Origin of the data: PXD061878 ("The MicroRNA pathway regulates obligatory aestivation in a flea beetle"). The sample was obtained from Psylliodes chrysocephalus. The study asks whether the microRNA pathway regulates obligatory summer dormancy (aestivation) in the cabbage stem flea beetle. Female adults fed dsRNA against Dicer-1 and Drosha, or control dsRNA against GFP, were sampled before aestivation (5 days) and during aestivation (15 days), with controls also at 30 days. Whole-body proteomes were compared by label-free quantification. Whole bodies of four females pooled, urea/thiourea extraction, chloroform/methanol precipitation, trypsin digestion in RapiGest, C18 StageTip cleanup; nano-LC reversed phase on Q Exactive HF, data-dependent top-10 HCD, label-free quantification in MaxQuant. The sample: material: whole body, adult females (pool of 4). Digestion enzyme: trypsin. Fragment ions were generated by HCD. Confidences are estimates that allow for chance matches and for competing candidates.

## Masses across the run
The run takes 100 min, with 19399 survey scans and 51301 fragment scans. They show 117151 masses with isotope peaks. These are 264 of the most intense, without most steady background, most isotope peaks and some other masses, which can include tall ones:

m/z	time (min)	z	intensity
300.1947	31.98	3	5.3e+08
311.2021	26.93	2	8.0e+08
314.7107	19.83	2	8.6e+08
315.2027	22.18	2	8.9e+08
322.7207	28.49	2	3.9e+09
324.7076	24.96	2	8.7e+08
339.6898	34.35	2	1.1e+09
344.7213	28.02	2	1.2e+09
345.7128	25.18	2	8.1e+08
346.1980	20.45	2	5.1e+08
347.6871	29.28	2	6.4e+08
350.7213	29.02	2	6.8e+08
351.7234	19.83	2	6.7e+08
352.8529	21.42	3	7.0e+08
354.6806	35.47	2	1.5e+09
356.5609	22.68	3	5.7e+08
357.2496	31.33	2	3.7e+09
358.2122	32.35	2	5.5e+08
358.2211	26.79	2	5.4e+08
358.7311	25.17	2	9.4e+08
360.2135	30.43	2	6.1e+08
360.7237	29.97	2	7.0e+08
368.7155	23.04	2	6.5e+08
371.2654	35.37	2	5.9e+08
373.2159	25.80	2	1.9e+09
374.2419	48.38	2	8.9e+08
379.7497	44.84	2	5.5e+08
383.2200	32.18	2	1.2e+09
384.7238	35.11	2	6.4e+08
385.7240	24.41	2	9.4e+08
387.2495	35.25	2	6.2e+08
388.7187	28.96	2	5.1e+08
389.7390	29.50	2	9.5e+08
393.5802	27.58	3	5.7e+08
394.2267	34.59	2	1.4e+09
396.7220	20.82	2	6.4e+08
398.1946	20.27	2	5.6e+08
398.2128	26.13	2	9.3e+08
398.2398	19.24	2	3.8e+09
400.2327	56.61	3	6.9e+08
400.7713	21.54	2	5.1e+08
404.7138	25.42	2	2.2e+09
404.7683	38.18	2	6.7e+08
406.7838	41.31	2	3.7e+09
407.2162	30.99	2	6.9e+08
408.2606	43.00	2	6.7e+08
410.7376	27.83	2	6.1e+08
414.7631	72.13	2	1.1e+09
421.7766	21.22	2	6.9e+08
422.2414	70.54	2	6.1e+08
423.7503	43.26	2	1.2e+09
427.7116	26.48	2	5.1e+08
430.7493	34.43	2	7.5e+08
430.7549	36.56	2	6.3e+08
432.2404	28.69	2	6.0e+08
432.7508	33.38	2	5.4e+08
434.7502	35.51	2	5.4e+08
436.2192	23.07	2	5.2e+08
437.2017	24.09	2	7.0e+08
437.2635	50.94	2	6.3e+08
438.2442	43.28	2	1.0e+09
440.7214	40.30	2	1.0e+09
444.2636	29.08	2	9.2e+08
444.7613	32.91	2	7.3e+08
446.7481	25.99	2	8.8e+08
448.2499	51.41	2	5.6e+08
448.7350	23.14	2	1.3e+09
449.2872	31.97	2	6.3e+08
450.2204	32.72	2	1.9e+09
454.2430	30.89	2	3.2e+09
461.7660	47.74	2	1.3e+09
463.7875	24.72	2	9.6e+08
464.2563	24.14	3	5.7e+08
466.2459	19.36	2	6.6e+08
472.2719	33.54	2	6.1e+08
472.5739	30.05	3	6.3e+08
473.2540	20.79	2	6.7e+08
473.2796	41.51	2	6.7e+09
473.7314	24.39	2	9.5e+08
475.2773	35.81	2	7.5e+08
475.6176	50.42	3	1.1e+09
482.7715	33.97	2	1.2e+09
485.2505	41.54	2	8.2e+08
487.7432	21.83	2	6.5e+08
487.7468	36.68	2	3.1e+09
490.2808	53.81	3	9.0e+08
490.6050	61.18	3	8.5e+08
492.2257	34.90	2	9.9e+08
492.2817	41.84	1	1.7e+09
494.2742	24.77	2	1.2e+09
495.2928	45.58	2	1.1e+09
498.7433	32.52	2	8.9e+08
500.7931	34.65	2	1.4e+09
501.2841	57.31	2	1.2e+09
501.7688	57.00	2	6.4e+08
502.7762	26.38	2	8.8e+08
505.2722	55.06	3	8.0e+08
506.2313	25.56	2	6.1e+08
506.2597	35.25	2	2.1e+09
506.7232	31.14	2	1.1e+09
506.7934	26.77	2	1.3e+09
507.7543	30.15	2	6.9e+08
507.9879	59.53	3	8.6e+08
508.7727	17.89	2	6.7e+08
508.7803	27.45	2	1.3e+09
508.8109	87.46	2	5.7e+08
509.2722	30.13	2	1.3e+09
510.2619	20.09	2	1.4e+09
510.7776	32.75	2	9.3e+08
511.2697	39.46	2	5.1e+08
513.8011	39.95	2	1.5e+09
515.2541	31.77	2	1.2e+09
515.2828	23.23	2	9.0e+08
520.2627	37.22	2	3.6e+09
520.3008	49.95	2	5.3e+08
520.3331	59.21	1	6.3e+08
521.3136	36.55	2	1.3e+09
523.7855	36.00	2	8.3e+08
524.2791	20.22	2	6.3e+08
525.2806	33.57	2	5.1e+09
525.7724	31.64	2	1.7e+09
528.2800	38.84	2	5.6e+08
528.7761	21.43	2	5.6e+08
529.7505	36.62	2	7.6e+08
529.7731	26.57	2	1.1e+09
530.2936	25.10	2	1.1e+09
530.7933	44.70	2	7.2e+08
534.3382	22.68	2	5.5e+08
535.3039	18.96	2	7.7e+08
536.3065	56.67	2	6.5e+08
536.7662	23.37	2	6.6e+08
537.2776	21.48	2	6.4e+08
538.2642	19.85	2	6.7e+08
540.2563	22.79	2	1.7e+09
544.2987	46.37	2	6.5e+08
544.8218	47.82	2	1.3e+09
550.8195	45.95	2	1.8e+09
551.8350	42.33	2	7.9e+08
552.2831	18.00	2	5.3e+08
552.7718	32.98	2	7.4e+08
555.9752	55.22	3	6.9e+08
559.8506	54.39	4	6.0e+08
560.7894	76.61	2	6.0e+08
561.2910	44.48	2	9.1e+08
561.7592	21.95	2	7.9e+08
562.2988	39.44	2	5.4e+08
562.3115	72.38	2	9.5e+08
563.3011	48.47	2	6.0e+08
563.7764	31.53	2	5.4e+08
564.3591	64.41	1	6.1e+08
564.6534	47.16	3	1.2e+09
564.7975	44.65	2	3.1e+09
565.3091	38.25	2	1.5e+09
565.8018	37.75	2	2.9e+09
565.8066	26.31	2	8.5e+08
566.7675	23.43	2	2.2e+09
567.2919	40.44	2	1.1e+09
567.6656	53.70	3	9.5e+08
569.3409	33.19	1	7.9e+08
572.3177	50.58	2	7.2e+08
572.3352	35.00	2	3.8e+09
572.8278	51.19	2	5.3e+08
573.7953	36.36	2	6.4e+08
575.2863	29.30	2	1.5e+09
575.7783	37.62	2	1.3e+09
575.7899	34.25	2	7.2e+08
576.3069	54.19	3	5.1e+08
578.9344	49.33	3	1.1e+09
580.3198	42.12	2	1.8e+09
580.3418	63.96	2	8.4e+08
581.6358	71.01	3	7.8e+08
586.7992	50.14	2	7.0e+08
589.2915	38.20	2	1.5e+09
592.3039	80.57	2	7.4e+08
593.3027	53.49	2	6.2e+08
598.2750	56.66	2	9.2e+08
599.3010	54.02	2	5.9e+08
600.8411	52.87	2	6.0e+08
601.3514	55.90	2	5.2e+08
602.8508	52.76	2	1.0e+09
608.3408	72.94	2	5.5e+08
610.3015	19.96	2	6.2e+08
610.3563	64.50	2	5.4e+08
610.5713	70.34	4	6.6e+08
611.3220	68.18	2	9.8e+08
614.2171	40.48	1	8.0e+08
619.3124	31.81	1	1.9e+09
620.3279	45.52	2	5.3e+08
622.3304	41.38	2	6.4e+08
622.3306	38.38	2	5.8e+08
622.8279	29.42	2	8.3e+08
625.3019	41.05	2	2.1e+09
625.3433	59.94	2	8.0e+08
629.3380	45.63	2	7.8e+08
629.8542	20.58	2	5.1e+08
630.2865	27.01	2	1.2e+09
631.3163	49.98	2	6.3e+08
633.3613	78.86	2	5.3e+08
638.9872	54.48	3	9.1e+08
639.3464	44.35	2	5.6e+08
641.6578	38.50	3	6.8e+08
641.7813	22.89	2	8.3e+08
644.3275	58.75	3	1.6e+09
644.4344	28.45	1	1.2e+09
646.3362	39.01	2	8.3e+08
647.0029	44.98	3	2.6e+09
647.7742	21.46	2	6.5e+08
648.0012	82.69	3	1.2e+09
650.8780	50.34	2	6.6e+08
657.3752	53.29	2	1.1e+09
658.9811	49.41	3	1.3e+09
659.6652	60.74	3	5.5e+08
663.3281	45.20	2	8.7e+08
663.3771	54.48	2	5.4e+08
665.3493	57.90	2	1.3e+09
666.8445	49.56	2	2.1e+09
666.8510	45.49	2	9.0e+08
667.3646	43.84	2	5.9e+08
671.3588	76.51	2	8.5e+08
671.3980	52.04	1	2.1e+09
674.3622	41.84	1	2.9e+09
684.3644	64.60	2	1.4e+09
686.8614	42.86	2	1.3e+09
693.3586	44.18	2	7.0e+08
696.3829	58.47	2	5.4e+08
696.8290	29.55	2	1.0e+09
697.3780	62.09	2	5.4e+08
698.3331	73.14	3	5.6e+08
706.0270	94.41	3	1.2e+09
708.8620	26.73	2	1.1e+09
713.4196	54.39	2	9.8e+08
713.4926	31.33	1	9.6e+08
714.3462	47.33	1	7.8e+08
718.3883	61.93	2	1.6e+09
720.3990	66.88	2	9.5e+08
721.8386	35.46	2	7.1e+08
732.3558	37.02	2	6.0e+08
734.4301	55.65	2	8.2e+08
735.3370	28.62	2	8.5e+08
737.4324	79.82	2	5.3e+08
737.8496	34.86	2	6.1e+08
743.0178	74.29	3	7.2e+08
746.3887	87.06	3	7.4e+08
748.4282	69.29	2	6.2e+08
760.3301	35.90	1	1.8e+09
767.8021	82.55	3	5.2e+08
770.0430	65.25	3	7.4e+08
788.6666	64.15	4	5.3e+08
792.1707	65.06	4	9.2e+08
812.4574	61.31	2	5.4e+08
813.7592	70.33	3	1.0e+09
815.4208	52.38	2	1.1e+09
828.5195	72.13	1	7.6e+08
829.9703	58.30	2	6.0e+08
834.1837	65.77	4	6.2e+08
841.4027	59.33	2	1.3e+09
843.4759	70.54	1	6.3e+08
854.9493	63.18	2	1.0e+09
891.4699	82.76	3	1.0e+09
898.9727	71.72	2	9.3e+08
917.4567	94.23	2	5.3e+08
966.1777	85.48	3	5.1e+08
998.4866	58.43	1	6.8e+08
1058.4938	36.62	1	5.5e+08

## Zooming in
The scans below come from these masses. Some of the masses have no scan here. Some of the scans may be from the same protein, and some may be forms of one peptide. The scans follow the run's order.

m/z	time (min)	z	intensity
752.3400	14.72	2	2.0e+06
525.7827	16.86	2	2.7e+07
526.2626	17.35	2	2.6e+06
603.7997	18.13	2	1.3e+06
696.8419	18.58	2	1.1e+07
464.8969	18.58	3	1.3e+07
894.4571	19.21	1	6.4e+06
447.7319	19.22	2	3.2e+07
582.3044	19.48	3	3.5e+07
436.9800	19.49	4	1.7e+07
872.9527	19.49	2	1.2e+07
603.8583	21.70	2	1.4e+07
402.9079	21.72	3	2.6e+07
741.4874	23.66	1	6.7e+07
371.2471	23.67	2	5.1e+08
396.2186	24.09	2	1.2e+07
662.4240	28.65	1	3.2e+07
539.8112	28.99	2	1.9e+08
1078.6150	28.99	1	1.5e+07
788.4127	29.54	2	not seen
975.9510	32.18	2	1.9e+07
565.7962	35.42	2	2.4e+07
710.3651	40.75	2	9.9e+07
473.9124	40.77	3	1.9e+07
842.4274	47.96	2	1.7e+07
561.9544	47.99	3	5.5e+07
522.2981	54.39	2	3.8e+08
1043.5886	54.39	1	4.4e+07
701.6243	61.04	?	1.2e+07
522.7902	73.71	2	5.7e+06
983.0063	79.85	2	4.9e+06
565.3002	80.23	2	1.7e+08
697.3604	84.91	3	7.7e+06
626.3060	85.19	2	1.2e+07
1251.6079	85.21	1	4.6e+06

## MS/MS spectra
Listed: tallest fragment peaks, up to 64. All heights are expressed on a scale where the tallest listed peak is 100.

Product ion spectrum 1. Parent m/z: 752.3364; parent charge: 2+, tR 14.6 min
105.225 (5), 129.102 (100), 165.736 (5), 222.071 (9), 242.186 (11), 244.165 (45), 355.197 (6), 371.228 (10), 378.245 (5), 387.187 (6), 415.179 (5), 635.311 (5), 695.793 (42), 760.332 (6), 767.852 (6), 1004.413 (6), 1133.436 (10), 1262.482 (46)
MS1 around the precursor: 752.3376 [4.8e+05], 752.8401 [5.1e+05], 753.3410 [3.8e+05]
Putative IDs:
1. IKEEDEEEEEPK (confidence 95%)
Explained peaks: y2+ at 244.165, y6+ at 760.332, y9+ at 1133.436, y10+ at 1262.482, y11++ at 695.793, b2+ at 242.186, b3+ at 371.228, y1-H2O+ at 129.102, y3-H2O+ at 355.197, internal KEE at 387.187

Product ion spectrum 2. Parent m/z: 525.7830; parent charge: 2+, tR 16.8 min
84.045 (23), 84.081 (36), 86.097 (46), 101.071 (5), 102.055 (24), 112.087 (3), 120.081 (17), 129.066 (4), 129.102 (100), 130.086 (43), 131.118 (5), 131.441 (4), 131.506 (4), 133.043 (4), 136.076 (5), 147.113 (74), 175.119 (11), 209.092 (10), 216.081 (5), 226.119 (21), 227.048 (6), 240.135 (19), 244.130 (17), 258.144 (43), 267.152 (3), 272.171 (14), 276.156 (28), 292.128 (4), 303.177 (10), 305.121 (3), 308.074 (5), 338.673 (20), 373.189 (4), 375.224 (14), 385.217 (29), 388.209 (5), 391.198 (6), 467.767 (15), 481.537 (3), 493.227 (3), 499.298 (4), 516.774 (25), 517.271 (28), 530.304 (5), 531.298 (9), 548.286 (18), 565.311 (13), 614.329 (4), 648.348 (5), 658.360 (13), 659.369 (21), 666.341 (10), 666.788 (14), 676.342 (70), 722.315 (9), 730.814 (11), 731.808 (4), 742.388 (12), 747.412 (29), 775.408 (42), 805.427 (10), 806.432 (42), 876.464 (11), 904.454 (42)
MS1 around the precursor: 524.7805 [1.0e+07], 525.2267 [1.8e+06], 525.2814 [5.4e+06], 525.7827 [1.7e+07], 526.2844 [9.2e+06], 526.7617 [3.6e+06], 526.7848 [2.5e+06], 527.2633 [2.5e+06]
Putative IDs:
1. RLDYQVEK (confidence 98%)
Explained peaks: y1+ at 147.113, y2+ at 276.156, y3+ at 375.224, y5+ at 666.341, b3+ at 385.217, b4+ at 548.286, b5+ at 676.342, b5++ at 338.673, b6+ at 775.408, b6++ at 388.209, b7+ at 904.454, y1-H2O+ at 129.102, y1-NH3+ at 130.086, y2-H2O+ at 258.144, a5+ at 648.348, a6+ at 747.412, a7+ at 876.464, parent-H2O++ at 516.774, parent-NH3++ at 517.271, internal YQ at 292.128, imm. E-H2O at 84.045, imm. K-NH3 at 84.081, imm. L/I at 86.097, imm. Q at 101.071, imm. E at 102.055, imm. R-NH3 at 112.087, imm. Y at 136.076
Further peaks fit a co-eluting peptide: DKFQNIGAR/2 at m/z 524.78, with y1+ at 175.119, b2+ at 244.130, y3+ at 303.177, b3+ at 391.198, y5+ at 530.304, y6+ at 658.360, y7+ at 805.427

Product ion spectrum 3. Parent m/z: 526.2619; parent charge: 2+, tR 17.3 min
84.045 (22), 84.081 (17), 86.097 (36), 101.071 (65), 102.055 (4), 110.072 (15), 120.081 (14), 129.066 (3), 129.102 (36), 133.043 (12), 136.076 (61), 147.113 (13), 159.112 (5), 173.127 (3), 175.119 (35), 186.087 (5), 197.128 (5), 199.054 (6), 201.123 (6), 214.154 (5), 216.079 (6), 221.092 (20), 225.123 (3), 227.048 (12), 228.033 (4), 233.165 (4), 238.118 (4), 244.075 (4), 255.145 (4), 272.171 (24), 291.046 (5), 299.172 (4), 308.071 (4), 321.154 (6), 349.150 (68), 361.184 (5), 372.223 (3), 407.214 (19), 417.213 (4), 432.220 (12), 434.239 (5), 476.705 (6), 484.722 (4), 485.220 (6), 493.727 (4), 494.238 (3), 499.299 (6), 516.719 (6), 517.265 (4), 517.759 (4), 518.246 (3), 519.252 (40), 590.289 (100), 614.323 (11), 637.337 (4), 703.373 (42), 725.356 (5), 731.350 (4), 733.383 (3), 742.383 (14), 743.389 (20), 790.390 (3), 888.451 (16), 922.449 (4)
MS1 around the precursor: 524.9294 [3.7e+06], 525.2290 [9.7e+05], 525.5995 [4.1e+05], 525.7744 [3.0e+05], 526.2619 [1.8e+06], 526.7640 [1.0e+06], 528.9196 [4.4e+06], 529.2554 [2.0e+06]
Putative IDs:
1. YGQIASAADR (confidence 99%)
Explained peaks: y1+ at 175.119, y3+ at 361.184, y4+ at 432.220, y5+ at 519.252, y6+ at 590.289, y7+ at 703.373, y9+ at 888.451, b2+ at 221.092, b3+ at 349.150, y8-H2O++ at 407.214, a3+ at 321.154, internal GQ at 186.087, internal GQI at 299.172, imm. Q-NH3 at 84.045, imm. L/I at 86.097, imm. Q at 101.071, imm. Y at 136.076

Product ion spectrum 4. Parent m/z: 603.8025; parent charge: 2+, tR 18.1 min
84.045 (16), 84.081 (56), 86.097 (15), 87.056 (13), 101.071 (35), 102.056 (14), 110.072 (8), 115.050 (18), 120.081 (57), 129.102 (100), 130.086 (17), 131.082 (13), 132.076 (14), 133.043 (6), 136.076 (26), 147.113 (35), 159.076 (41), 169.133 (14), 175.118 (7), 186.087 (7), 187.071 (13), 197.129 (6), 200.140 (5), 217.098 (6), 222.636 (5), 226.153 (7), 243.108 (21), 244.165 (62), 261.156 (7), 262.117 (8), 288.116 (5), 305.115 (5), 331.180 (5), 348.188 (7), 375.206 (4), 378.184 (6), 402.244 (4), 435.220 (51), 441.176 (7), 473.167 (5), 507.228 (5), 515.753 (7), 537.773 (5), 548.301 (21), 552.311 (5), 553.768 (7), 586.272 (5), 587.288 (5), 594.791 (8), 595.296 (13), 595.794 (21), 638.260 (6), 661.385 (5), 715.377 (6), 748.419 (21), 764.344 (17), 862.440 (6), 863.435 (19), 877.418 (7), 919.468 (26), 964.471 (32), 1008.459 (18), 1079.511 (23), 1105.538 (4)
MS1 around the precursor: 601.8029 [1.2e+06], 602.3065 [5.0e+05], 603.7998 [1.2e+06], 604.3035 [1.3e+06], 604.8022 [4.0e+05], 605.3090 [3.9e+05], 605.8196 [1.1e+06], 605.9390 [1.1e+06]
Putative IDs:
1. GGQTDSLISSNK (confidence 99%)
Explained peaks: y1+ at 147.113, y2+ at 261.156, y3+ at 348.188, y4+ at 435.220, y5+ at 548.301, y6+ at 661.385, y7+ at 748.419, b2+ at 115.050, b3+ at 243.108, y1-H2O+ at 129.102, y1-NH3+ at 130.086, y10-H2O++ at 537.773, b5-H2O+ at 441.176, a2+ at 87.056, parent-H2O++ at 594.791, imm. Q-NH3 at 84.045, imm. K-NH3 at 84.081, imm. L/I at 86.097, imm. Q at 101.071

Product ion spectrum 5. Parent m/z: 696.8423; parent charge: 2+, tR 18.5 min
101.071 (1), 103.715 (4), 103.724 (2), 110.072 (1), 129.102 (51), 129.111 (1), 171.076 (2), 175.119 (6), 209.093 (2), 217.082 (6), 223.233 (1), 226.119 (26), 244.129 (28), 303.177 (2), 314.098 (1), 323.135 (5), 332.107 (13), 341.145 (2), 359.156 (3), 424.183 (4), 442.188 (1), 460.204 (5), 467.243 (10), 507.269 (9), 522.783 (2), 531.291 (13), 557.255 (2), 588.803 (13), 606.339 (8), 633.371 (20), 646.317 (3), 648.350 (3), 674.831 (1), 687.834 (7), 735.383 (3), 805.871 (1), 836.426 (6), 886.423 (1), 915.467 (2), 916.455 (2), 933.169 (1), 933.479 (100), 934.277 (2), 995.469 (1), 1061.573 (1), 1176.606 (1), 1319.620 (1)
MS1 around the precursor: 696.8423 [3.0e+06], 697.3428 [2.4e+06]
Putative IDs:
1. TDDKPTEVGFQR (confidence 99%)
Explained peaks: y1+ at 175.119, y2+ at 303.177, y4+ at 507.269, y5+ at 606.339, y6+ at 735.383, y7+ at 836.426, y8+ at 933.479, y8++ at 467.243, y9+ at 1061.573, y9++ at 531.291, y10+ at 1176.606, y10++ at 588.803, y11++ at 646.317, b2+ at 217.082, b3+ at 332.107, b4+ at 460.204, b5+ at 557.255, b8+ at 886.423, y8-H2O+ at 915.467, y8-NH3+ at 916.455, y9-NH3++ at 522.783, b3-H2O+ at 314.098, b4-H2O+ at 442.188, parent-H2O++ at 687.834, internal DK at 244.129, internal DDK at 359.156, imm. Q at 101.071

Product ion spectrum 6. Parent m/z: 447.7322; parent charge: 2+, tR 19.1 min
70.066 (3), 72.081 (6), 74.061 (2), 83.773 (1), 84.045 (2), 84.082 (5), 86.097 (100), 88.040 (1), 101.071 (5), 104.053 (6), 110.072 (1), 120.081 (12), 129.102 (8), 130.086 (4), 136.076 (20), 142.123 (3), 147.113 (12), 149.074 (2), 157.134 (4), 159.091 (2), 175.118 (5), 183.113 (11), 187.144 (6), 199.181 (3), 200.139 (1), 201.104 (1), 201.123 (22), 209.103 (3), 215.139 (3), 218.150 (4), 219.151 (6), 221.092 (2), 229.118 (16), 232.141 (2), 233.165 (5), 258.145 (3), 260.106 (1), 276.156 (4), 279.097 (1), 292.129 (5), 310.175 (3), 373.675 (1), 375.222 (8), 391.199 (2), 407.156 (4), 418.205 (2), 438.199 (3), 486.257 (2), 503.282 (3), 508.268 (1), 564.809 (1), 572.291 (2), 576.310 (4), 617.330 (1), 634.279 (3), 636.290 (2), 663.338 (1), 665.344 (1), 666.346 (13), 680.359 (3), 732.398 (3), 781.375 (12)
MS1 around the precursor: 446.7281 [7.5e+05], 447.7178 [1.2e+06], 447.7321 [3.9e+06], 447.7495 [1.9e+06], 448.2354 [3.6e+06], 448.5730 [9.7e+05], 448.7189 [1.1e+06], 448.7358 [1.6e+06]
Relative to scan 2, the neutral mass is about 156.10 Da lighter. Shared peaks include that scan's y1+, y2+, y3+ and y5+. Moved by the same mass: that scan's b3+ to 229.118 (b2+ here).
Putative IDs:
1. LDYQVEK (confidence 99%)
Explained peaks: y1+ at 147.113, y2+ at 276.156, y3+ at 375.222, y4+ at 503.282, y5+ at 666.346, y6+ at 781.375, b2+ at 229.118, y1-H2O+ at 129.102, y1-NH3+ at 130.086, y2-H2O+ at 258.145, y4-NH3+ at 486.257, a2+ at 201.123, internal DY at 279.097, internal YQ at 292.129, internal YQV at 391.199, internal DYQ at 407.156, imm. V at 72.081, imm. E-H2O at 84.045, imm. K-NH3 at 84.082, imm. L/I at 86.097, imm. D at 88.040, imm. Q at 101.071, imm. Y at 136.076

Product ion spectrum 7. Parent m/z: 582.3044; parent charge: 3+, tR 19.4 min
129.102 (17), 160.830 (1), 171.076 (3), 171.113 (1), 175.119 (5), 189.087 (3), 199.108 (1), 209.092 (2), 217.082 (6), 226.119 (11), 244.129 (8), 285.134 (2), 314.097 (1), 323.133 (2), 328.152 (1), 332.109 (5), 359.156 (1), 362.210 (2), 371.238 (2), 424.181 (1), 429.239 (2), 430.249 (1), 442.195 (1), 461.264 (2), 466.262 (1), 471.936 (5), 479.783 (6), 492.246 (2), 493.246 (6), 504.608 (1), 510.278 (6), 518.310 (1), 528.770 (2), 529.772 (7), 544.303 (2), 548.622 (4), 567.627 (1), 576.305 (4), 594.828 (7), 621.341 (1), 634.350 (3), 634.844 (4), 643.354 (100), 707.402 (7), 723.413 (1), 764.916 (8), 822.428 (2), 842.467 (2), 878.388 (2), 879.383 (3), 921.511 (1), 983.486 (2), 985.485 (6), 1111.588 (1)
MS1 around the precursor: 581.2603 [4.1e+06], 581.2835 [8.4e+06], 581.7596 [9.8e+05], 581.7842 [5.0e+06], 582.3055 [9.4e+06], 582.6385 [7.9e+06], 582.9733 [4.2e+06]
Against scan 5, the neutral mass is about 352.22 Da heavier. Shared peaks include scan 5's b2+, b3+ and y1+. Shifted by that mass, divided by the ion's charge: scan 5's y8++ to 643.354 (y11++ here), y9++ to 707.402 (y12++ here), y10++ to 764.916 (y13++ here), y11++ to 822.428 (y14++ here).
Putative IDs:
1. TDDKPTEVGFQRPVR (confidence 99%)
Explained peaks: y1+ at 175.119, y3+ at 371.238, y7++ at 430.249, y8++ at 479.783, y9++ at 544.303, y10++ at 594.828, y11++ at 643.354, y12++ at 707.402, y12+++ at 471.936, y13++ at 764.916, y13+++ at 510.278, y14++ at 822.428, y14+++ at 548.622, b2+ at 217.082, b3+ at 332.109, y7-NH3+ at 842.467, y11-H2O++ at 634.350, y11-NH3++ at 634.844, b3-H2O+ at 314.097, b4-H2O+ at 442.195, a2+ at 189.087, parent-H2O+++ at 576.305, internal PT-CO at 171.113, internal PT at 199.108, internal DK at 244.129, internal PTE at 328.152, internal DDK at 359.156

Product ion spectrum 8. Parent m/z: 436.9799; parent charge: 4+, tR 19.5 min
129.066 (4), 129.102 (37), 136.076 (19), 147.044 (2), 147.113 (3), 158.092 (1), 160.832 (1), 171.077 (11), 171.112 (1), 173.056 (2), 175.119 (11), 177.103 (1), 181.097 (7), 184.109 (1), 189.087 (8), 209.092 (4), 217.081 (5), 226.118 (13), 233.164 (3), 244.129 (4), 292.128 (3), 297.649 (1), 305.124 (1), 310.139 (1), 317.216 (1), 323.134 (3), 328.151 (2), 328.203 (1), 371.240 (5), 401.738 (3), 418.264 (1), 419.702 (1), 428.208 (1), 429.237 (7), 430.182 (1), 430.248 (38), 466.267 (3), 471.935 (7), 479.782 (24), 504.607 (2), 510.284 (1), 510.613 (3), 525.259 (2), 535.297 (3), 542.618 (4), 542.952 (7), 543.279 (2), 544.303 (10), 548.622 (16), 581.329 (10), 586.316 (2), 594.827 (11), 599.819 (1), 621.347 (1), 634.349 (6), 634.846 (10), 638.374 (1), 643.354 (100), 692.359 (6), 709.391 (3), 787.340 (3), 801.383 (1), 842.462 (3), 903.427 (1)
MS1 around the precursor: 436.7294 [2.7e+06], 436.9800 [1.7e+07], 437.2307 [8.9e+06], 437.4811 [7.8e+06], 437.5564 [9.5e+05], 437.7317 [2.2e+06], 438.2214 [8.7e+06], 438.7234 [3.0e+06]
The same neutral mass as scan 7, at another charge and at about the same time. Recurring here: that scan's y7++, y8++, y9++, y10++, y11++, y12+++, y13+++ and y14+++.
Putative IDs:
1. TDDKPTEVGFQRPVR (confidence 99%)
Explained peaks: y1+ at 175.119, y3+ at 371.240, y5++ at 328.203, y6++ at 401.738, y7++ at 430.248, y8++ at 479.782, y9++ at 544.303, y10++ at 594.827, y11++ at 643.354, y11+++ at 429.237, y12+++ at 471.935, y13+++ at 510.284, y14+++ at 548.622, b2+ at 217.081, b7+ at 787.340, y1-NH3+ at 158.092, y5-NH3+ at 638.374, y7-NH3+ at 842.462, y9-H2O++ at 535.297, y10-NH3++ at 586.316, y11-H2O++ at 634.349, y11-NH3++ at 634.846, a2+ at 189.087, internal DK at 244.129, internal PTE-H2O at 310.139, internal PTE at 328.151

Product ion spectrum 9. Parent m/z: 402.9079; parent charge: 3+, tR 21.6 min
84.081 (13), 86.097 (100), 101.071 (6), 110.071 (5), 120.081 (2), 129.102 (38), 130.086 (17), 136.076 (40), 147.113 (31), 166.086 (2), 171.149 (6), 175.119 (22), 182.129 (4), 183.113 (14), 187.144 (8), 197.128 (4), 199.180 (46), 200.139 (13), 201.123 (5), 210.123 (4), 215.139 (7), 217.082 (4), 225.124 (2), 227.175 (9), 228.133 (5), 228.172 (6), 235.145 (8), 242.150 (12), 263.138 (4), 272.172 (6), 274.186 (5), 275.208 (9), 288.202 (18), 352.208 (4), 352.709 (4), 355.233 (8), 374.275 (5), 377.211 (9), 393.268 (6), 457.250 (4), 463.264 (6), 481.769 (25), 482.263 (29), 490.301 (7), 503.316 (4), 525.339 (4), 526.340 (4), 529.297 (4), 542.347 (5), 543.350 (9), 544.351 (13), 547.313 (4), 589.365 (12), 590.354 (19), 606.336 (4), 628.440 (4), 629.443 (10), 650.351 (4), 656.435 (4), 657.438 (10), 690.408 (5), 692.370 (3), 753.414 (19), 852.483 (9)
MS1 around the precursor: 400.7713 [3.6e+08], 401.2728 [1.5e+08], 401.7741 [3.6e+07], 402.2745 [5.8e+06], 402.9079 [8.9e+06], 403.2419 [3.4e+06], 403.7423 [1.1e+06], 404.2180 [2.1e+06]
Putative IDs:
1. IIQVYSEVKK (confidence 99%)
Explained peaks: y1+ at 147.113, y2+ at 275.208, y3+ at 374.275, y4+ at 503.316, y5+ at 590.354, y6+ at 753.414, y6++ at 377.211, y7+ at 852.483, y9++ at 547.313, b2+ at 227.175, b3+ at 355.233, y1-H2O+ at 129.102, y1-NH3+ at 130.086, y8-H2O++ at 481.769, y8-NH3++ at 482.263, a2+ at 199.180, internal QV-CO at 200.139, internal SE at 217.082, internal QV at 228.133, internal VK at 228.172, internal VY-CO at 235.145, internal IQ at 242.150, internal VY at 263.138, imm. K-NH3 at 84.081, imm. L/I at 86.097, imm. Q at 101.071, imm. Y at 136.076

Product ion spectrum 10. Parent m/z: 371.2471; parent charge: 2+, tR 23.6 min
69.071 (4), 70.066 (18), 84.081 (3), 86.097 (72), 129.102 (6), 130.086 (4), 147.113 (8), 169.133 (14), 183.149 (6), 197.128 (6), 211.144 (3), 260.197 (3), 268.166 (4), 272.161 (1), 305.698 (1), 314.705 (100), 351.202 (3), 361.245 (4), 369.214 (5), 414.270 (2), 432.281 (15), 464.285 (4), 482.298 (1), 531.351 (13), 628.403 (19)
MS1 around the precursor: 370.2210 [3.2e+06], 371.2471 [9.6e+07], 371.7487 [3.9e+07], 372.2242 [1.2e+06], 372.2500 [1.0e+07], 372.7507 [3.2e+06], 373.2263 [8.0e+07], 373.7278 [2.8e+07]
Putative IDs:
1. IPVATLK (confidence 95%)
Explained peaks: y1+ at 147.113, y2+ at 260.197, y3+ at 361.245, y4+ at 432.281, y5+ at 531.351, y6+ at 628.403, y6++ at 314.705, b2+ at 211.144, b5+ at 482.298, y1-H2O+ at 129.102, y1-NH3+ at 130.086, y4-H2O+ at 414.270, y6-H2O++ at 305.698, b5-H2O+ at 464.285, a2+ at 183.149, internal PV-CO at 169.133, internal PV at 197.128, internal PVA at 268.166, internal VAT at 272.161, internal PVAT at 369.214, imm. P at 70.066, imm. K-NH3 at 84.081, imm. L/I at 86.097

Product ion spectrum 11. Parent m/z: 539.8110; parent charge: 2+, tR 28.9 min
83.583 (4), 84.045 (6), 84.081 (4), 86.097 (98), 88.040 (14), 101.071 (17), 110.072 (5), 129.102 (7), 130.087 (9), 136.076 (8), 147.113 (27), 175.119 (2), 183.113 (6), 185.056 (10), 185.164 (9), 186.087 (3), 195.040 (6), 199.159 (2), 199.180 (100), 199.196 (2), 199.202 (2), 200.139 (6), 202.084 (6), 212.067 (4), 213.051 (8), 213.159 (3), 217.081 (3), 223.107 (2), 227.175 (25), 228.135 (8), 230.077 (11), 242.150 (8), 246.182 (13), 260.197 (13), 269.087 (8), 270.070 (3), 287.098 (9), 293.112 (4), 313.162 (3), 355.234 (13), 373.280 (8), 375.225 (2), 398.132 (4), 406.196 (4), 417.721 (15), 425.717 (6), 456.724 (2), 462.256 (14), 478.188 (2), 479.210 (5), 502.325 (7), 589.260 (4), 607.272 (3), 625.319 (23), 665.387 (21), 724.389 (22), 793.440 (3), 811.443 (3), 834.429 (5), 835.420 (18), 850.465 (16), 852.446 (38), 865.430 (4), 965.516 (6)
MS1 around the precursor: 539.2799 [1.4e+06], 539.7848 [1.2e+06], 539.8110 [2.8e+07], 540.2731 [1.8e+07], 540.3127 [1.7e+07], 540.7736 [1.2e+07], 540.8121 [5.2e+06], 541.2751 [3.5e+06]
Compared with scan 9, the neutral mass is about 128.09 Da lighter. The peaks in common include scan 9's b2+, b3+ and y1+. Moved by the same mass, divided by the ion's charge: scan 9's y3+ to 246.182 (y2+ here), y4+ to 375.225 (y3+ here), y5+ to 462.256 (y4+ here), y6+ to 625.319 (y5+ here), y6++ to 313.162 (y5++ here).
Putative IDs:
1. IIQVYSEVK (confidence 99%)
Explained peaks: y1+ at 147.113, y2+ at 246.182, y3+ at 375.225, y4+ at 462.256, y5+ at 625.319, y5++ at 313.162, y6+ at 724.389, y7+ at 852.446, b2+ at 227.175, b3+ at 355.234, y1-H2O+ at 129.102, y1-NH3+ at 130.087, y7-H2O+ at 834.429, y7-NH3+ at 835.420, y7-H2O++ at 417.721, a2+ at 199.180, internal QV-CO at 200.139, internal SE at 217.081, internal QV at 228.135, internal IQ at 242.150, imm. E-H2O at 84.045, imm. K-NH3 at 84.081, imm. L/I at 86.097, imm. Q at 101.071, imm. Y at 136.076
Further peaks fit a co-eluting peptide: DNGQYEIIK/2 at m/z 540.27, with b2+ at 230.077, y2+ at 260.197, b3+ at 287.098, y3+ at 373.280, y4+ at 502.325, y5+ at 665.387, y6+ at 793.440, y7+ at 850.465

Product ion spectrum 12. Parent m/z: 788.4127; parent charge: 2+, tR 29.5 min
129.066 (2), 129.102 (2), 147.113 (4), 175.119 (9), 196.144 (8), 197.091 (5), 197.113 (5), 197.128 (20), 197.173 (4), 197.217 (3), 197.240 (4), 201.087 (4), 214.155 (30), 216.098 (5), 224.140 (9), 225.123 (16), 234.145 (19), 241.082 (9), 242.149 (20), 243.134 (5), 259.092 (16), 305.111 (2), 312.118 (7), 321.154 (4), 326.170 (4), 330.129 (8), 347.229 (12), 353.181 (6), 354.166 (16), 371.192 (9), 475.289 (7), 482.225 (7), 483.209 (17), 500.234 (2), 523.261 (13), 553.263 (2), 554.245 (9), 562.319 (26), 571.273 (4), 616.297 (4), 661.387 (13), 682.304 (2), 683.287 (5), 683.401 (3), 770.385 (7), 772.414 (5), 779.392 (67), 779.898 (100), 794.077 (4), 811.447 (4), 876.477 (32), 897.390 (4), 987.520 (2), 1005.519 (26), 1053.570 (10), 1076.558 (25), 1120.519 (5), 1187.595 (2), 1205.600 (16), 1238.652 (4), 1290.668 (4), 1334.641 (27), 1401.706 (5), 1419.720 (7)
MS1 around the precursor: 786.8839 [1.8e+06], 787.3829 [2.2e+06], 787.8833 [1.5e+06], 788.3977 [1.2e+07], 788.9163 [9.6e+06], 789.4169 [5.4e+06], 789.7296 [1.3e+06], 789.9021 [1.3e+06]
Putative IDs:
1. RENVALQLEANYR (confidence 99%)
Explained peaks: y1+ at 175.119, y4+ at 523.261, y11+ at 1290.668, y12+ at 1419.720, b7+ at 811.447, b9+ at 1053.570, b11+ at 1238.652, b12+ at 1401.706, y2-NH3+ at 321.154, b5-NH3+ at 553.263, parent-NH3++ at 779.898
Further peaks fit a co-eluting peptide: QLEEAESQVSQLSK/2 at m/z 788.40, with y1+ at 147.113, y2+ at 234.145, b2+ at 242.149, y3+ at 347.229, b3+ at 371.192, y4+ at 475.289, b4+ at 500.234, y5+ at 562.319, b5+ at 571.273, y6+ at 661.387, y8+ at 876.477, y9+ at 1005.519, y10+ at 1076.558, y11+ at 1205.600, y12+ at 1334.641

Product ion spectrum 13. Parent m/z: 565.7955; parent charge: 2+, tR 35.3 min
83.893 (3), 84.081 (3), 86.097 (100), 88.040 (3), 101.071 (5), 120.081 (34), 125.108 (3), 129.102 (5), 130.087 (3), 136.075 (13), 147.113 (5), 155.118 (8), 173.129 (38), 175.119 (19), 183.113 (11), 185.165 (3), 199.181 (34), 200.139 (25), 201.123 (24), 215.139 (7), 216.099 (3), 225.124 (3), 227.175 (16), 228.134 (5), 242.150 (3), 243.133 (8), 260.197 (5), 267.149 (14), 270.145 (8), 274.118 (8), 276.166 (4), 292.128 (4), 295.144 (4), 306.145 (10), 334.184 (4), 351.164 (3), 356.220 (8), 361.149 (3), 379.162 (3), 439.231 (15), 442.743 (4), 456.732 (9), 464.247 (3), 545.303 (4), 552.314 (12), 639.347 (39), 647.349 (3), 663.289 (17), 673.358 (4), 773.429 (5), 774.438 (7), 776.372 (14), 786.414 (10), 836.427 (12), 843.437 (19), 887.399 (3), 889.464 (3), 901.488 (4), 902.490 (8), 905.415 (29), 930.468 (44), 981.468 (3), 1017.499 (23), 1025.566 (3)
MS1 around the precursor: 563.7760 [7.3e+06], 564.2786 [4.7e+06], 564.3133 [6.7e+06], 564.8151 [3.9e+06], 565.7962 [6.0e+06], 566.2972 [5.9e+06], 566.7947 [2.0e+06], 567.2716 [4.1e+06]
Putative IDs:
1. LSSGFSIYTR (confidence 99%)
Explained peaks: y1+ at 175.119, y2+ at 276.166, y3+ at 439.231, y4+ at 552.314, y5+ at 639.347, y6+ at 786.414, y7+ at 843.437, y8+ at 930.468, y9+ at 1017.499, b2+ at 201.123, y8-H2O++ at 456.732, b2-H2O+ at 183.113, b3-H2O+ at 270.145, a2+ at 173.129, internal SGF-H2O at 274.118, internal SGF at 292.128, internal SSGF at 379.162, imm. L/I at 86.097, imm. F at 120.081, imm. Y at 136.075
Further peaks fit a co-eluting peptide: IIELGNAMDR/2 at m/z 566.29, with b2+ at 227.175, b3+ at 356.220, y6+ at 663.289, y7+ at 776.372, y8+ at 905.415

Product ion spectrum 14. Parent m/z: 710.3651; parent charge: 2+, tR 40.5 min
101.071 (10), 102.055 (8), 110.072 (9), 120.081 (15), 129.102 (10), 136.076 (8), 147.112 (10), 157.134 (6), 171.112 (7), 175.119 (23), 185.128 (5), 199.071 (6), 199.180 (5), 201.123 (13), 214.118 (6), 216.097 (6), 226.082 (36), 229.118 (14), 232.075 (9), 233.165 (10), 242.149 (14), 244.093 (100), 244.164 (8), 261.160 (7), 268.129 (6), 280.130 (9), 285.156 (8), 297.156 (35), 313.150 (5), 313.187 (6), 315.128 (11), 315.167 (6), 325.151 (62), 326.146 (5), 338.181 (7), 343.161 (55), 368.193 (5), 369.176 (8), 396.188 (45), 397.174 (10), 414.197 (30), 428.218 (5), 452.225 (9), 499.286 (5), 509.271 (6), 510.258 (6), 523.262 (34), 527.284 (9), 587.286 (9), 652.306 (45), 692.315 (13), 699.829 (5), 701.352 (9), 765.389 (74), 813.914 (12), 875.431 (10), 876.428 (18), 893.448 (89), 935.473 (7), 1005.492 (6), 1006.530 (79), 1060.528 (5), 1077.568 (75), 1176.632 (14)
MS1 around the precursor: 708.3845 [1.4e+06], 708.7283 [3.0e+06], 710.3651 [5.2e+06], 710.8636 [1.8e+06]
Putative IDs:
1. ENVALQLEANYR (confidence 99%)
Explained peaks: y1+ at 175.119, y2+ at 338.181, y3+ at 452.225, y4+ at 523.262, y5+ at 652.306, y6+ at 765.389, y7+ at 893.448, y8+ at 1006.530, y9+ at 1077.568, y10+ at 1176.632, b2+ at 244.093, b3+ at 343.161, b4+ at 414.197, b5+ at 527.284, y7-H2O+ at 875.431, y7-NH3+ at 876.428, b2-H2O+ at 226.082, b3-H2O+ at 325.151, b4-H2O+ at 396.188, b4-NH3+ at 397.174, b5-H2O+ at 509.271, b5-NH3+ at 510.258, a1+ at 102.055, a2+ at 216.097, a3+ at 315.167, a5+ at 499.286, internal AL-CO at 157.134, internal VA at 171.112, internal AL at 185.128, internal NV at 214.118, internal LQ at 242.149, internal NVA at 285.156, internal ALQ at 313.187, internal EAN at 315.128, imm. Q at 101.071, imm. Y at 136.076

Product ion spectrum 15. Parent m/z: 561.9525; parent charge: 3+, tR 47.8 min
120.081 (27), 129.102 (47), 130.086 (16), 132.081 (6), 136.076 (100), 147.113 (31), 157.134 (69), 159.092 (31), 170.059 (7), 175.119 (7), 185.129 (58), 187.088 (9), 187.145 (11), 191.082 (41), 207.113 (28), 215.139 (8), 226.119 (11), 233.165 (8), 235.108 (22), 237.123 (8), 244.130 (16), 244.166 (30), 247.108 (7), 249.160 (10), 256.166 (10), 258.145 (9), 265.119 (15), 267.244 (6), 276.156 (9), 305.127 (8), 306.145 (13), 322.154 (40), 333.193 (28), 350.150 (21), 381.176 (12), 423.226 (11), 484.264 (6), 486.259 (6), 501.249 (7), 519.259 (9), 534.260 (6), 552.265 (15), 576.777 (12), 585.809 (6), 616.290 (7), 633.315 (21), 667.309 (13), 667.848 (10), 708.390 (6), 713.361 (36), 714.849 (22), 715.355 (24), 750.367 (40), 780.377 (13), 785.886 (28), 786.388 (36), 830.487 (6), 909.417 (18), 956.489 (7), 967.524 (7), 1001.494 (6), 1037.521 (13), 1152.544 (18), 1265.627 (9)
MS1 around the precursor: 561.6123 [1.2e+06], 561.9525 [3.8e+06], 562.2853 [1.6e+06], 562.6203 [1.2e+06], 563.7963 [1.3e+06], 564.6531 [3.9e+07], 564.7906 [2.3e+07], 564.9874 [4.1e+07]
Putative IDs:
1. LAAYLDKEIDEFEK (confidence 99%)
Explained peaks: y1+ at 147.113, y2+ at 276.156, y3+ at 423.226, y4+ at 552.265, y6+ at 780.377, y7+ at 909.417, y8+ at 1037.521, y8++ at 519.259, y9+ at 1152.544, y9++ at 576.777, y10+ at 1265.627, y10++ at 633.315, y11++ at 714.849, y12++ at 750.367, y13++ at 785.886, b2+ at 185.129, b3+ at 256.166, y1-H2O+ at 129.102, y1-NH3+ at 130.086, y2-H2O+ at 258.145, y4-H2O+ at 534.260, a2+ at 157.134, internal AY-CO at 207.113, internal AY at 235.108, internal DK at 244.130, internal AAY at 306.145, internal LDKE at 486.259, imm. F at 120.081, imm. Y at 136.076, y11++ 13C at 715.355, y13++ 13C at 786.388

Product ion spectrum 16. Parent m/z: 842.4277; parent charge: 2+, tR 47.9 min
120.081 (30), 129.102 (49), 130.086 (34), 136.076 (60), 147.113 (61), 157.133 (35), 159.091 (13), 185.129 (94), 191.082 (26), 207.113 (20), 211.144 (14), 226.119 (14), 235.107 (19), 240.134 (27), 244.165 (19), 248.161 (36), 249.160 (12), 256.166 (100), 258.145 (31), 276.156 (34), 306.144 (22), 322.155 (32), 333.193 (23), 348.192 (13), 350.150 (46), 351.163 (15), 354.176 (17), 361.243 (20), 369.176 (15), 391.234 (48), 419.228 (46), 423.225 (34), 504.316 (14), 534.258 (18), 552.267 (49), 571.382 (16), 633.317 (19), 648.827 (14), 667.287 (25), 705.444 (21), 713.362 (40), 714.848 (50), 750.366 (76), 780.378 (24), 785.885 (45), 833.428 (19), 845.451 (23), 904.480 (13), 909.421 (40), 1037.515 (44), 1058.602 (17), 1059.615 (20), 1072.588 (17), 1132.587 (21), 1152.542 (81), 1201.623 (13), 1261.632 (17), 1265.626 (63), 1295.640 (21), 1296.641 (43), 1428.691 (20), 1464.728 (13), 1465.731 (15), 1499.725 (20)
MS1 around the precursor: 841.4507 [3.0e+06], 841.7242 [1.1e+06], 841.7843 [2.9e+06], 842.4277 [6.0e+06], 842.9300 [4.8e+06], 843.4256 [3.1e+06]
Same neutral mass as scan 15, at another charge and at about the same time. Recurring here: that scan's y7+, y8+, y9+, y10+, y10++, y11++, y12++ and y13++.
Putative IDs:
1. LAAYLDKEIDEFEK (confidence 99%)
Explained peaks: y1+ at 147.113, y2+ at 276.156, y3+ at 423.225, y4+ at 552.267, y5+ at 667.287, y6+ at 780.378, y7+ at 909.421, y8+ at 1037.515, y9+ at 1152.542, y10+ at 1265.626, y10++ at 633.317, y11+ at 1428.691, y11++ at 714.848, y12+ at 1499.725, y12++ at 750.366, y13++ at 785.885, b2+ at 185.129, b3+ at 256.166, b4+ at 419.228, b8+ at 904.480, b10+ at 1132.587, b11+ at 1261.632, y1-H2O+ at 129.102, y1-NH3+ at 130.086, y2-H2O+ at 258.145, y4-H2O+ at 534.258, a2+ at 157.133, a4+ at 391.234, parent-H2O++ at 833.428, internal AY-CO at 207.113, internal AY at 235.107, internal AAY at 306.144, internal AYL at 348.192, imm. F at 120.081, imm. Y at 136.076

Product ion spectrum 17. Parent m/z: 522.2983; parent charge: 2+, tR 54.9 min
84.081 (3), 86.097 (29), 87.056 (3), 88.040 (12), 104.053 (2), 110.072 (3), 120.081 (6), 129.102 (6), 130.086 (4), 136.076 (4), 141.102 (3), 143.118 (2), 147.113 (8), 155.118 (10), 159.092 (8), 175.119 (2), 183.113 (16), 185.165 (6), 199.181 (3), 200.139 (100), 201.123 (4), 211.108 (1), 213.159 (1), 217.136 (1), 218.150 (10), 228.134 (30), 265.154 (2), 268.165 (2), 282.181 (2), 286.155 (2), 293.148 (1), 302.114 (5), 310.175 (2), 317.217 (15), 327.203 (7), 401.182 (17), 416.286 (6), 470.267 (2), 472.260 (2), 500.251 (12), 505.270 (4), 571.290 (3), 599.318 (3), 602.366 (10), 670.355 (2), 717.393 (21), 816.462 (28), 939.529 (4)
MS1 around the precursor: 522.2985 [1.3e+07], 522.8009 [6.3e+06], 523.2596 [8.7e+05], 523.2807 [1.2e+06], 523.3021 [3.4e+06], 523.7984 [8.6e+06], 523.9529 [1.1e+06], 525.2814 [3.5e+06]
Putative IDs:
1. NLVDWVVAK (confidence 99%)
Explained peaks: y1+ at 147.113, y2+ at 218.150, y3+ at 317.217, y4+ at 416.286, y5+ at 602.366, y6+ at 717.393, y7+ at 816.462, b2+ at 228.134, b3+ at 327.203, y1-H2O+ at 129.102, y1-NH3+ at 130.086, y2-NH3+ at 201.123, b2-NH3+ at 211.108, b3-NH3+ at 310.175, a1+ at 87.056, a2+ at 200.139, internal LV-CO at 185.165, internal LV at 213.159, internal WV at 286.155, internal DW at 302.114, internal VDW at 401.182, internal VDWV at 500.251, imm. K-NH3 at 84.081, imm. L/I at 86.097, imm. D at 88.040, imm. W at 159.092

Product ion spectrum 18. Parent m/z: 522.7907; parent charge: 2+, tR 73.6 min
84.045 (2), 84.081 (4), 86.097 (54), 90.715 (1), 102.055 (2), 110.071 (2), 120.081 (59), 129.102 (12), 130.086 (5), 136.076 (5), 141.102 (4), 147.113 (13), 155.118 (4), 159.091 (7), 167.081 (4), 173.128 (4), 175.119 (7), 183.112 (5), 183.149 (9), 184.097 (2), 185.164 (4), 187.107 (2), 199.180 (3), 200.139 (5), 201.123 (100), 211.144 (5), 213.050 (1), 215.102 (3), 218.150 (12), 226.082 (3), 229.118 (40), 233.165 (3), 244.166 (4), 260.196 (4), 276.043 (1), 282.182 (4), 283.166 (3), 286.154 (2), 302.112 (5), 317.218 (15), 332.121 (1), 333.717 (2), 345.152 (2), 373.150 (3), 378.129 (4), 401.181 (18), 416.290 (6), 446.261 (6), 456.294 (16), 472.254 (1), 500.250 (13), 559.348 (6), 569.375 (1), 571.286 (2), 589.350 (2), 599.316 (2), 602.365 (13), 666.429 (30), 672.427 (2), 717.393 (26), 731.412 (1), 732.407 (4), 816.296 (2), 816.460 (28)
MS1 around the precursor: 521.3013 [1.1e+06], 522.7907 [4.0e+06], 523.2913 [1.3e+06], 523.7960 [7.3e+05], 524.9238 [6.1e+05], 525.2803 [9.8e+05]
Compared with scan 17, this peptide measures about 0.98 Da heavier. Recurring here: that scan's y1+, y2+, y3+, y4+, y5+, y6+ and y7+. Shifted by that mass: that scan's b2+ to 229.118.
Putative IDs:
1. N[+0.9840]LVDWVVAK (confidence 98%)
Explained peaks: y1+ at 147.113, y2+ at 218.150, y3+ at 317.218, y4+ at 416.290, y5+ at 602.365, y6+ at 717.393, y7+ at 816.460, b2+ at 229.118, y1-H2O+ at 129.102, y1-NH3+ at 130.086, y2-H2O+ at 200.139, a2+ at 201.123, internal VD-CO at 187.107, internal VD at 215.102, internal WV at 286.154, internal DW at 302.112, internal VDW at 401.181, internal VDWV at 500.250, imm. K-NH3 at 84.081, imm. L/I at 86.097, imm. W at 159.091

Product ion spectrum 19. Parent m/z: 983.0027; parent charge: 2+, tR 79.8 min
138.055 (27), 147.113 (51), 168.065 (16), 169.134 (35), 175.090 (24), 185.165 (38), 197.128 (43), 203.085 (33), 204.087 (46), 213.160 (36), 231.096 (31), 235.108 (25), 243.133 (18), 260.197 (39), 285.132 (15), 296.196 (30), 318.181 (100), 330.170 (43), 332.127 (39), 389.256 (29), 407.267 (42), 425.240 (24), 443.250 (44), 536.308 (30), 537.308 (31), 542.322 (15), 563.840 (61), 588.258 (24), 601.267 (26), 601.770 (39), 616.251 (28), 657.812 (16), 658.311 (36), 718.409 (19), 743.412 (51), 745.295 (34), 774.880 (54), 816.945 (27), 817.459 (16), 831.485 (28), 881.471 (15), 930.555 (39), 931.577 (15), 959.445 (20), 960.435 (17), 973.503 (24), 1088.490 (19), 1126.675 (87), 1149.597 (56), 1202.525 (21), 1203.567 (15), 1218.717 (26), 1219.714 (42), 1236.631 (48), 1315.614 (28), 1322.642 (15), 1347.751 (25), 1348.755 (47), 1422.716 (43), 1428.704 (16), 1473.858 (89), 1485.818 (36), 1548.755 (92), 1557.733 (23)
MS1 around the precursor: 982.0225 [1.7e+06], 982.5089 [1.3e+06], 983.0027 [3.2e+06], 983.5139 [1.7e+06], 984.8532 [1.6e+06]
Putative IDs:
1. LGFVPEEWFQFFYKK (confidence 90%)
Explained peaks: y1+ at 147.113, y11+ at 1548.755, y11++ at 774.880, b3+ at 318.181

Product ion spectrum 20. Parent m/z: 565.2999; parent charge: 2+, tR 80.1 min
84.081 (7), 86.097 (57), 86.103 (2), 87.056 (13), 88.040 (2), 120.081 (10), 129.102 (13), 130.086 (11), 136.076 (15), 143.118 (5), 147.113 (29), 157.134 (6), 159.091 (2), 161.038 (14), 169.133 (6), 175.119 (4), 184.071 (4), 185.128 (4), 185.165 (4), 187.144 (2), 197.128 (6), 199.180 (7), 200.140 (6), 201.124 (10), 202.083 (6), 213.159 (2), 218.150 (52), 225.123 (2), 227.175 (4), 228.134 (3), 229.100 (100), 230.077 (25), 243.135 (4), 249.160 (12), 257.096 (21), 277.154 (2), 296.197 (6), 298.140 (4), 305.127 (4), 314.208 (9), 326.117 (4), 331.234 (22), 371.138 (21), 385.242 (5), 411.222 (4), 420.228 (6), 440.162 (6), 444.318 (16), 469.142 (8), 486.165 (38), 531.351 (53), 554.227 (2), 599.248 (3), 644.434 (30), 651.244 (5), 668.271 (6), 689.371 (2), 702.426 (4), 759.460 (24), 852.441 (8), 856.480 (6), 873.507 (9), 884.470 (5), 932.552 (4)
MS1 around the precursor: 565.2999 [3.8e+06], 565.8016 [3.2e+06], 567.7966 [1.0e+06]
Putative IDs:
1. C[+39.9949]INDLSLLAK (confidence 75%)
Explained peaks: y1+ at 147.113, y2+ at 218.150, y3+ at 331.234, y4+ at 444.318, y5+ at 531.351, y6+ at 644.434, y7+ at 759.460, y8+ at 873.507, b2+ at 257.096, b3+ at 371.138, b4+ at 486.165, b5+ at 599.248, y1-H2O+ at 129.102, y1-NH3+ at 130.086, y2-H2O+ at 200.140, y2-NH3+ at 201.124, y3-NH3+ at 314.208, y8-NH3+ at 856.480, b4-NH3+ at 469.142, b6-H2O+ at 668.271, a2+ at 229.100, internal LA-CO at 157.134, internal LA at 185.128, internal LL-CO at 199.180, internal ND-CO at 202.083, internal LL at 227.175, internal IN at 228.134, internal ND at 230.077, internal SLLA at 385.242, imm. K-NH3 at 84.081, imm. L/I at 86.097, imm. N at 87.056, imm. D at 88.040

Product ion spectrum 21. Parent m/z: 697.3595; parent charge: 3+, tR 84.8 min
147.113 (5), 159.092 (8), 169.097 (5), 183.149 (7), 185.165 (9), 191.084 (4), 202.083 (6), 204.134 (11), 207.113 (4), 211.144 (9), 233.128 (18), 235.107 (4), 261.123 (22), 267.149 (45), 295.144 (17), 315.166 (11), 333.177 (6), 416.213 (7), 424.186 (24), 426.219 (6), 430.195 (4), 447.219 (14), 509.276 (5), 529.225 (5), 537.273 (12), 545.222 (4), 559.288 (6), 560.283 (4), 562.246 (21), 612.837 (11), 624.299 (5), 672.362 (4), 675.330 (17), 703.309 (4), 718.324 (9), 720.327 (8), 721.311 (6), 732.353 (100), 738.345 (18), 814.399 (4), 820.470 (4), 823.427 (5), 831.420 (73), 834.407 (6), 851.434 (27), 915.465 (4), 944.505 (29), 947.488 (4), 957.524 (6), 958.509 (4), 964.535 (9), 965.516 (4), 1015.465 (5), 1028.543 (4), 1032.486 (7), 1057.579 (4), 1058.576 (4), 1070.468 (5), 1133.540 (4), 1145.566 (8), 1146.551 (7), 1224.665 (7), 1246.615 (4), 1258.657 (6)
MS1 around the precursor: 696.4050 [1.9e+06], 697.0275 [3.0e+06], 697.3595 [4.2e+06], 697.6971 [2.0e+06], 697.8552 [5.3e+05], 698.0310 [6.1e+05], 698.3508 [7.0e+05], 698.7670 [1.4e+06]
Putative IDs:
1. FFPYYISNILVGLDNEGK selected as M+1 (confidence 99%)
Explained peaks: y1+ at 147.113, y2+ at 204.134, y3+ at 333.177, y4+ at 447.219, y5+ at 562.246, y6+ at 675.330, y7+ at 732.353, y8++ at 416.213, y9+ at 944.505, y10+ at 1057.579, b2+ at 295.144, b5+ at 718.324, b8+ at 1032.486, b9+ at 1145.566, b10+ at 1258.657, y3-H2O+ at 315.166, y4-NH3+ at 430.195, y5-NH3+ at 545.222, y8-NH3+ at 814.399, b8-NH3+ at 1015.465, a2+ at 267.149, internal SN at 202.083, internal PY-CO at 233.128, internal PY at 261.123, internal PYY at 424.186, internal PYYI at 537.273, internal PYYIS at 624.299, internal PYYISN at 738.345, y10+ 13C at 1058.576

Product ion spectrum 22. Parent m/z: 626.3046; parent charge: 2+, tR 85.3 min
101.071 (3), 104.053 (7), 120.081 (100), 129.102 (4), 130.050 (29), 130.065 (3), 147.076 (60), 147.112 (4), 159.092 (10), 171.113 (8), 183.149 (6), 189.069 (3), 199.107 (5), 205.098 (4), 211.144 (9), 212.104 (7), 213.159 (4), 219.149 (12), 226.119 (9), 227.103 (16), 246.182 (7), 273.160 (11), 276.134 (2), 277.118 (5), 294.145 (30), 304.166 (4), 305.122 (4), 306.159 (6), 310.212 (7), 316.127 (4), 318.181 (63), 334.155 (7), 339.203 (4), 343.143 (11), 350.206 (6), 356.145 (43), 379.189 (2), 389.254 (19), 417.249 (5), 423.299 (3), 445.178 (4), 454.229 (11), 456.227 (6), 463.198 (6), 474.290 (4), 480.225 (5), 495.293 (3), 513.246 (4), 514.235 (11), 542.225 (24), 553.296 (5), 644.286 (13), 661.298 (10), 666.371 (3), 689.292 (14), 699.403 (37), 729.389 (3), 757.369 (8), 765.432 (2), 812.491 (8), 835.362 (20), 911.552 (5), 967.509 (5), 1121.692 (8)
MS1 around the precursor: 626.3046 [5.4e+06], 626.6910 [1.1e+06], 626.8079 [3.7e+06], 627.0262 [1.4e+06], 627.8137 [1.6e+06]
Putative IDs:
1. LGFVPEEWFQ (confidence 99%)
Explained peaks: y1+ at 147.076, y2+ at 294.145, y3+ at 480.225, y6+ at 835.362, b2+ at 171.113, b3+ at 318.181, b4+ at 417.249, y1-NH3+ at 130.050, y2-H2O+ at 276.134, y2-NH3+ at 277.118, y3-NH3+ at 463.198, a4+ at 389.254, internal PE-CO at 199.107, internal GF at 205.098, internal PE at 227.103, internal GFV at 304.166, internal WF-CO at 306.159, internal EW at 316.127, internal WF at 334.155, internal PEE at 356.145, internal PEEW at 542.225, internal PEEWF at 689.292, imm. Q at 101.071, imm. F at 120.081, imm. W at 159.092

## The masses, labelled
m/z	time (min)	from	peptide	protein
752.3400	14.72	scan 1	IKEEDEEEEEPK	Nucleoplasmin core domain-containing protein (A0A9P0G814)
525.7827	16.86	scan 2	RLDYQVEK	ATP synthase subunit b (A0A9P0CQM4)
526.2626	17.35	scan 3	YGQIASAADR	Coatomer subunit beta (A0A9P0CI17)
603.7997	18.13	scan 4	GGQTDSLISSNK	Coatomer subunit beta (A0A9P0CI17)
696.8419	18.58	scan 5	TDDKPTEVGFQR	ATP synthase subunit b (A0A9P0CQM4)
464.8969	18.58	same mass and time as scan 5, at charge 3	TDDKPTEVGFQR	ATP synthase subunit b (A0A9P0CQM4)
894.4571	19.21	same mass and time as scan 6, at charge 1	LDYQVEK	ATP synthase subunit b (A0A9P0CQM4)
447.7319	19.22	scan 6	LDYQVEK	ATP synthase subunit b (A0A9P0CQM4)
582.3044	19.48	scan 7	TDDKPTEVGFQRPVR	ATP synthase subunit b (A0A9P0CQM4)
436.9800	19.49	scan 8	TDDKPTEVGFQRPVR	ATP synthase subunit b (A0A9P0CQM4)
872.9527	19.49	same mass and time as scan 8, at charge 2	TDDKPTEVGFQRPVR	ATP synthase subunit b (A0A9P0CQM4)
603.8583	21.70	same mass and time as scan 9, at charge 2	IIQVYSEVKK	ATP synthase subunit b (A0A9P0CQM4)
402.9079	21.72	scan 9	IIQVYSEVKK	ATP synthase subunit b (A0A9P0CQM4)
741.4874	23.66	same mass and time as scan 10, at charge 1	IPVATLK	Nucleoplasmin core domain-containing protein (A0A9P0G814)
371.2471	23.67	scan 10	IPVATLK	Nucleoplasmin core domain-containing protein (A0A9P0G814)
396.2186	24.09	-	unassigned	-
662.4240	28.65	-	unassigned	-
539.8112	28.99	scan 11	IIQVYSEVK	ATP synthase subunit b (A0A9P0CQM4)
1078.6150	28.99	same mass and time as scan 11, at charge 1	IIQVYSEVK	ATP synthase subunit b (A0A9P0CQM4)
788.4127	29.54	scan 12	RENVALQLEANYR	ATP synthase subunit b (A0A9P0CQM4)
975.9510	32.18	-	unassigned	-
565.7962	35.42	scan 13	LSSGFSIYTR	Proteasome subunit beta type (A0A9P0GCL9)
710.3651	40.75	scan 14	ENVALQLEANYR	ATP synthase subunit b (A0A9P0CQM4)
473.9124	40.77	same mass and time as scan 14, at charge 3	ENVALQLEANYR	ATP synthase subunit b (A0A9P0CQM4)
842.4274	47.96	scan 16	LAAYLDKEIDEFEK	ATP synthase subunit b (A0A9P0CQM4)
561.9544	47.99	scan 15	LAAYLDKEIDEFEK	ATP synthase subunit b (A0A9P0CQM4)
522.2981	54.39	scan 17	NLVDWVVAK	ATP synthase subunit b (A0A9P0CQM4)
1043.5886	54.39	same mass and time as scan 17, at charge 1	NLVDWVVAK	ATP synthase subunit b (A0A9P0CQM4)
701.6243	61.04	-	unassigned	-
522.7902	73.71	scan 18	N[+0.9840]LVDWVVAK	ATP synthase subunit b (A0A9P0CQM4)
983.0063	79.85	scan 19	LGFVPEEWFQFFYKK	ATP synthase subunit b (A0A9P0CQM4)
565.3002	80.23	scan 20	C[+39.9949]INDLSLLAK (uncertain)	ATP synthase subunit b (A0A9P0CQM4), if the peptide is right
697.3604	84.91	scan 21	FFPYYISNILVGLDNEGK selected as M+1	Proteasome subunit beta type (A0A9P0GCL9)
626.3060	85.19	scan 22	LGFVPEEWFQ	ATP synthase subunit b (A0A9P0CQM4)
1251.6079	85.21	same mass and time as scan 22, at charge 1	LGFVPEEWFQ	ATP synthase subunit b (A0A9P0CQM4)

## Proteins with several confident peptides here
- Scans 1 and 10: 2 peptides of Nucleoplasmin core domain-containing protein (PSYICH_LOCUS2495, A0A9P0G814). These scans cover residues 121-127 and 206-217 of its 241 residues.
- Scans 2, 5, 6, 7, 8, 9, 11, 12, 14, 15, 16, 17, 18, 19 and 22: 12 peptides of ATP synthase subunit b (PSYICH_LOCUS5346, A0A9P0CQM4). These scans cover residues 36-50, 58-72, 122-135, 173-185, 188-205 and 216-224 of its 251 residues. Scan 20 may belong here too.
- Scans 3 and 4: 2 peptides of Coatomer subunit beta (PSYICH_LOCUS3180, A0A9P0CI17). These scans cover residues 567-576 and 699-710 of its 955 residues.
- Scans 13 and 21: 2 peptides of Proteasome subunit beta type (PSYICH_LOCUS8368, A0A9P0GCL9). These scans cover residues 50-59 and 122-139 of its 234 residues.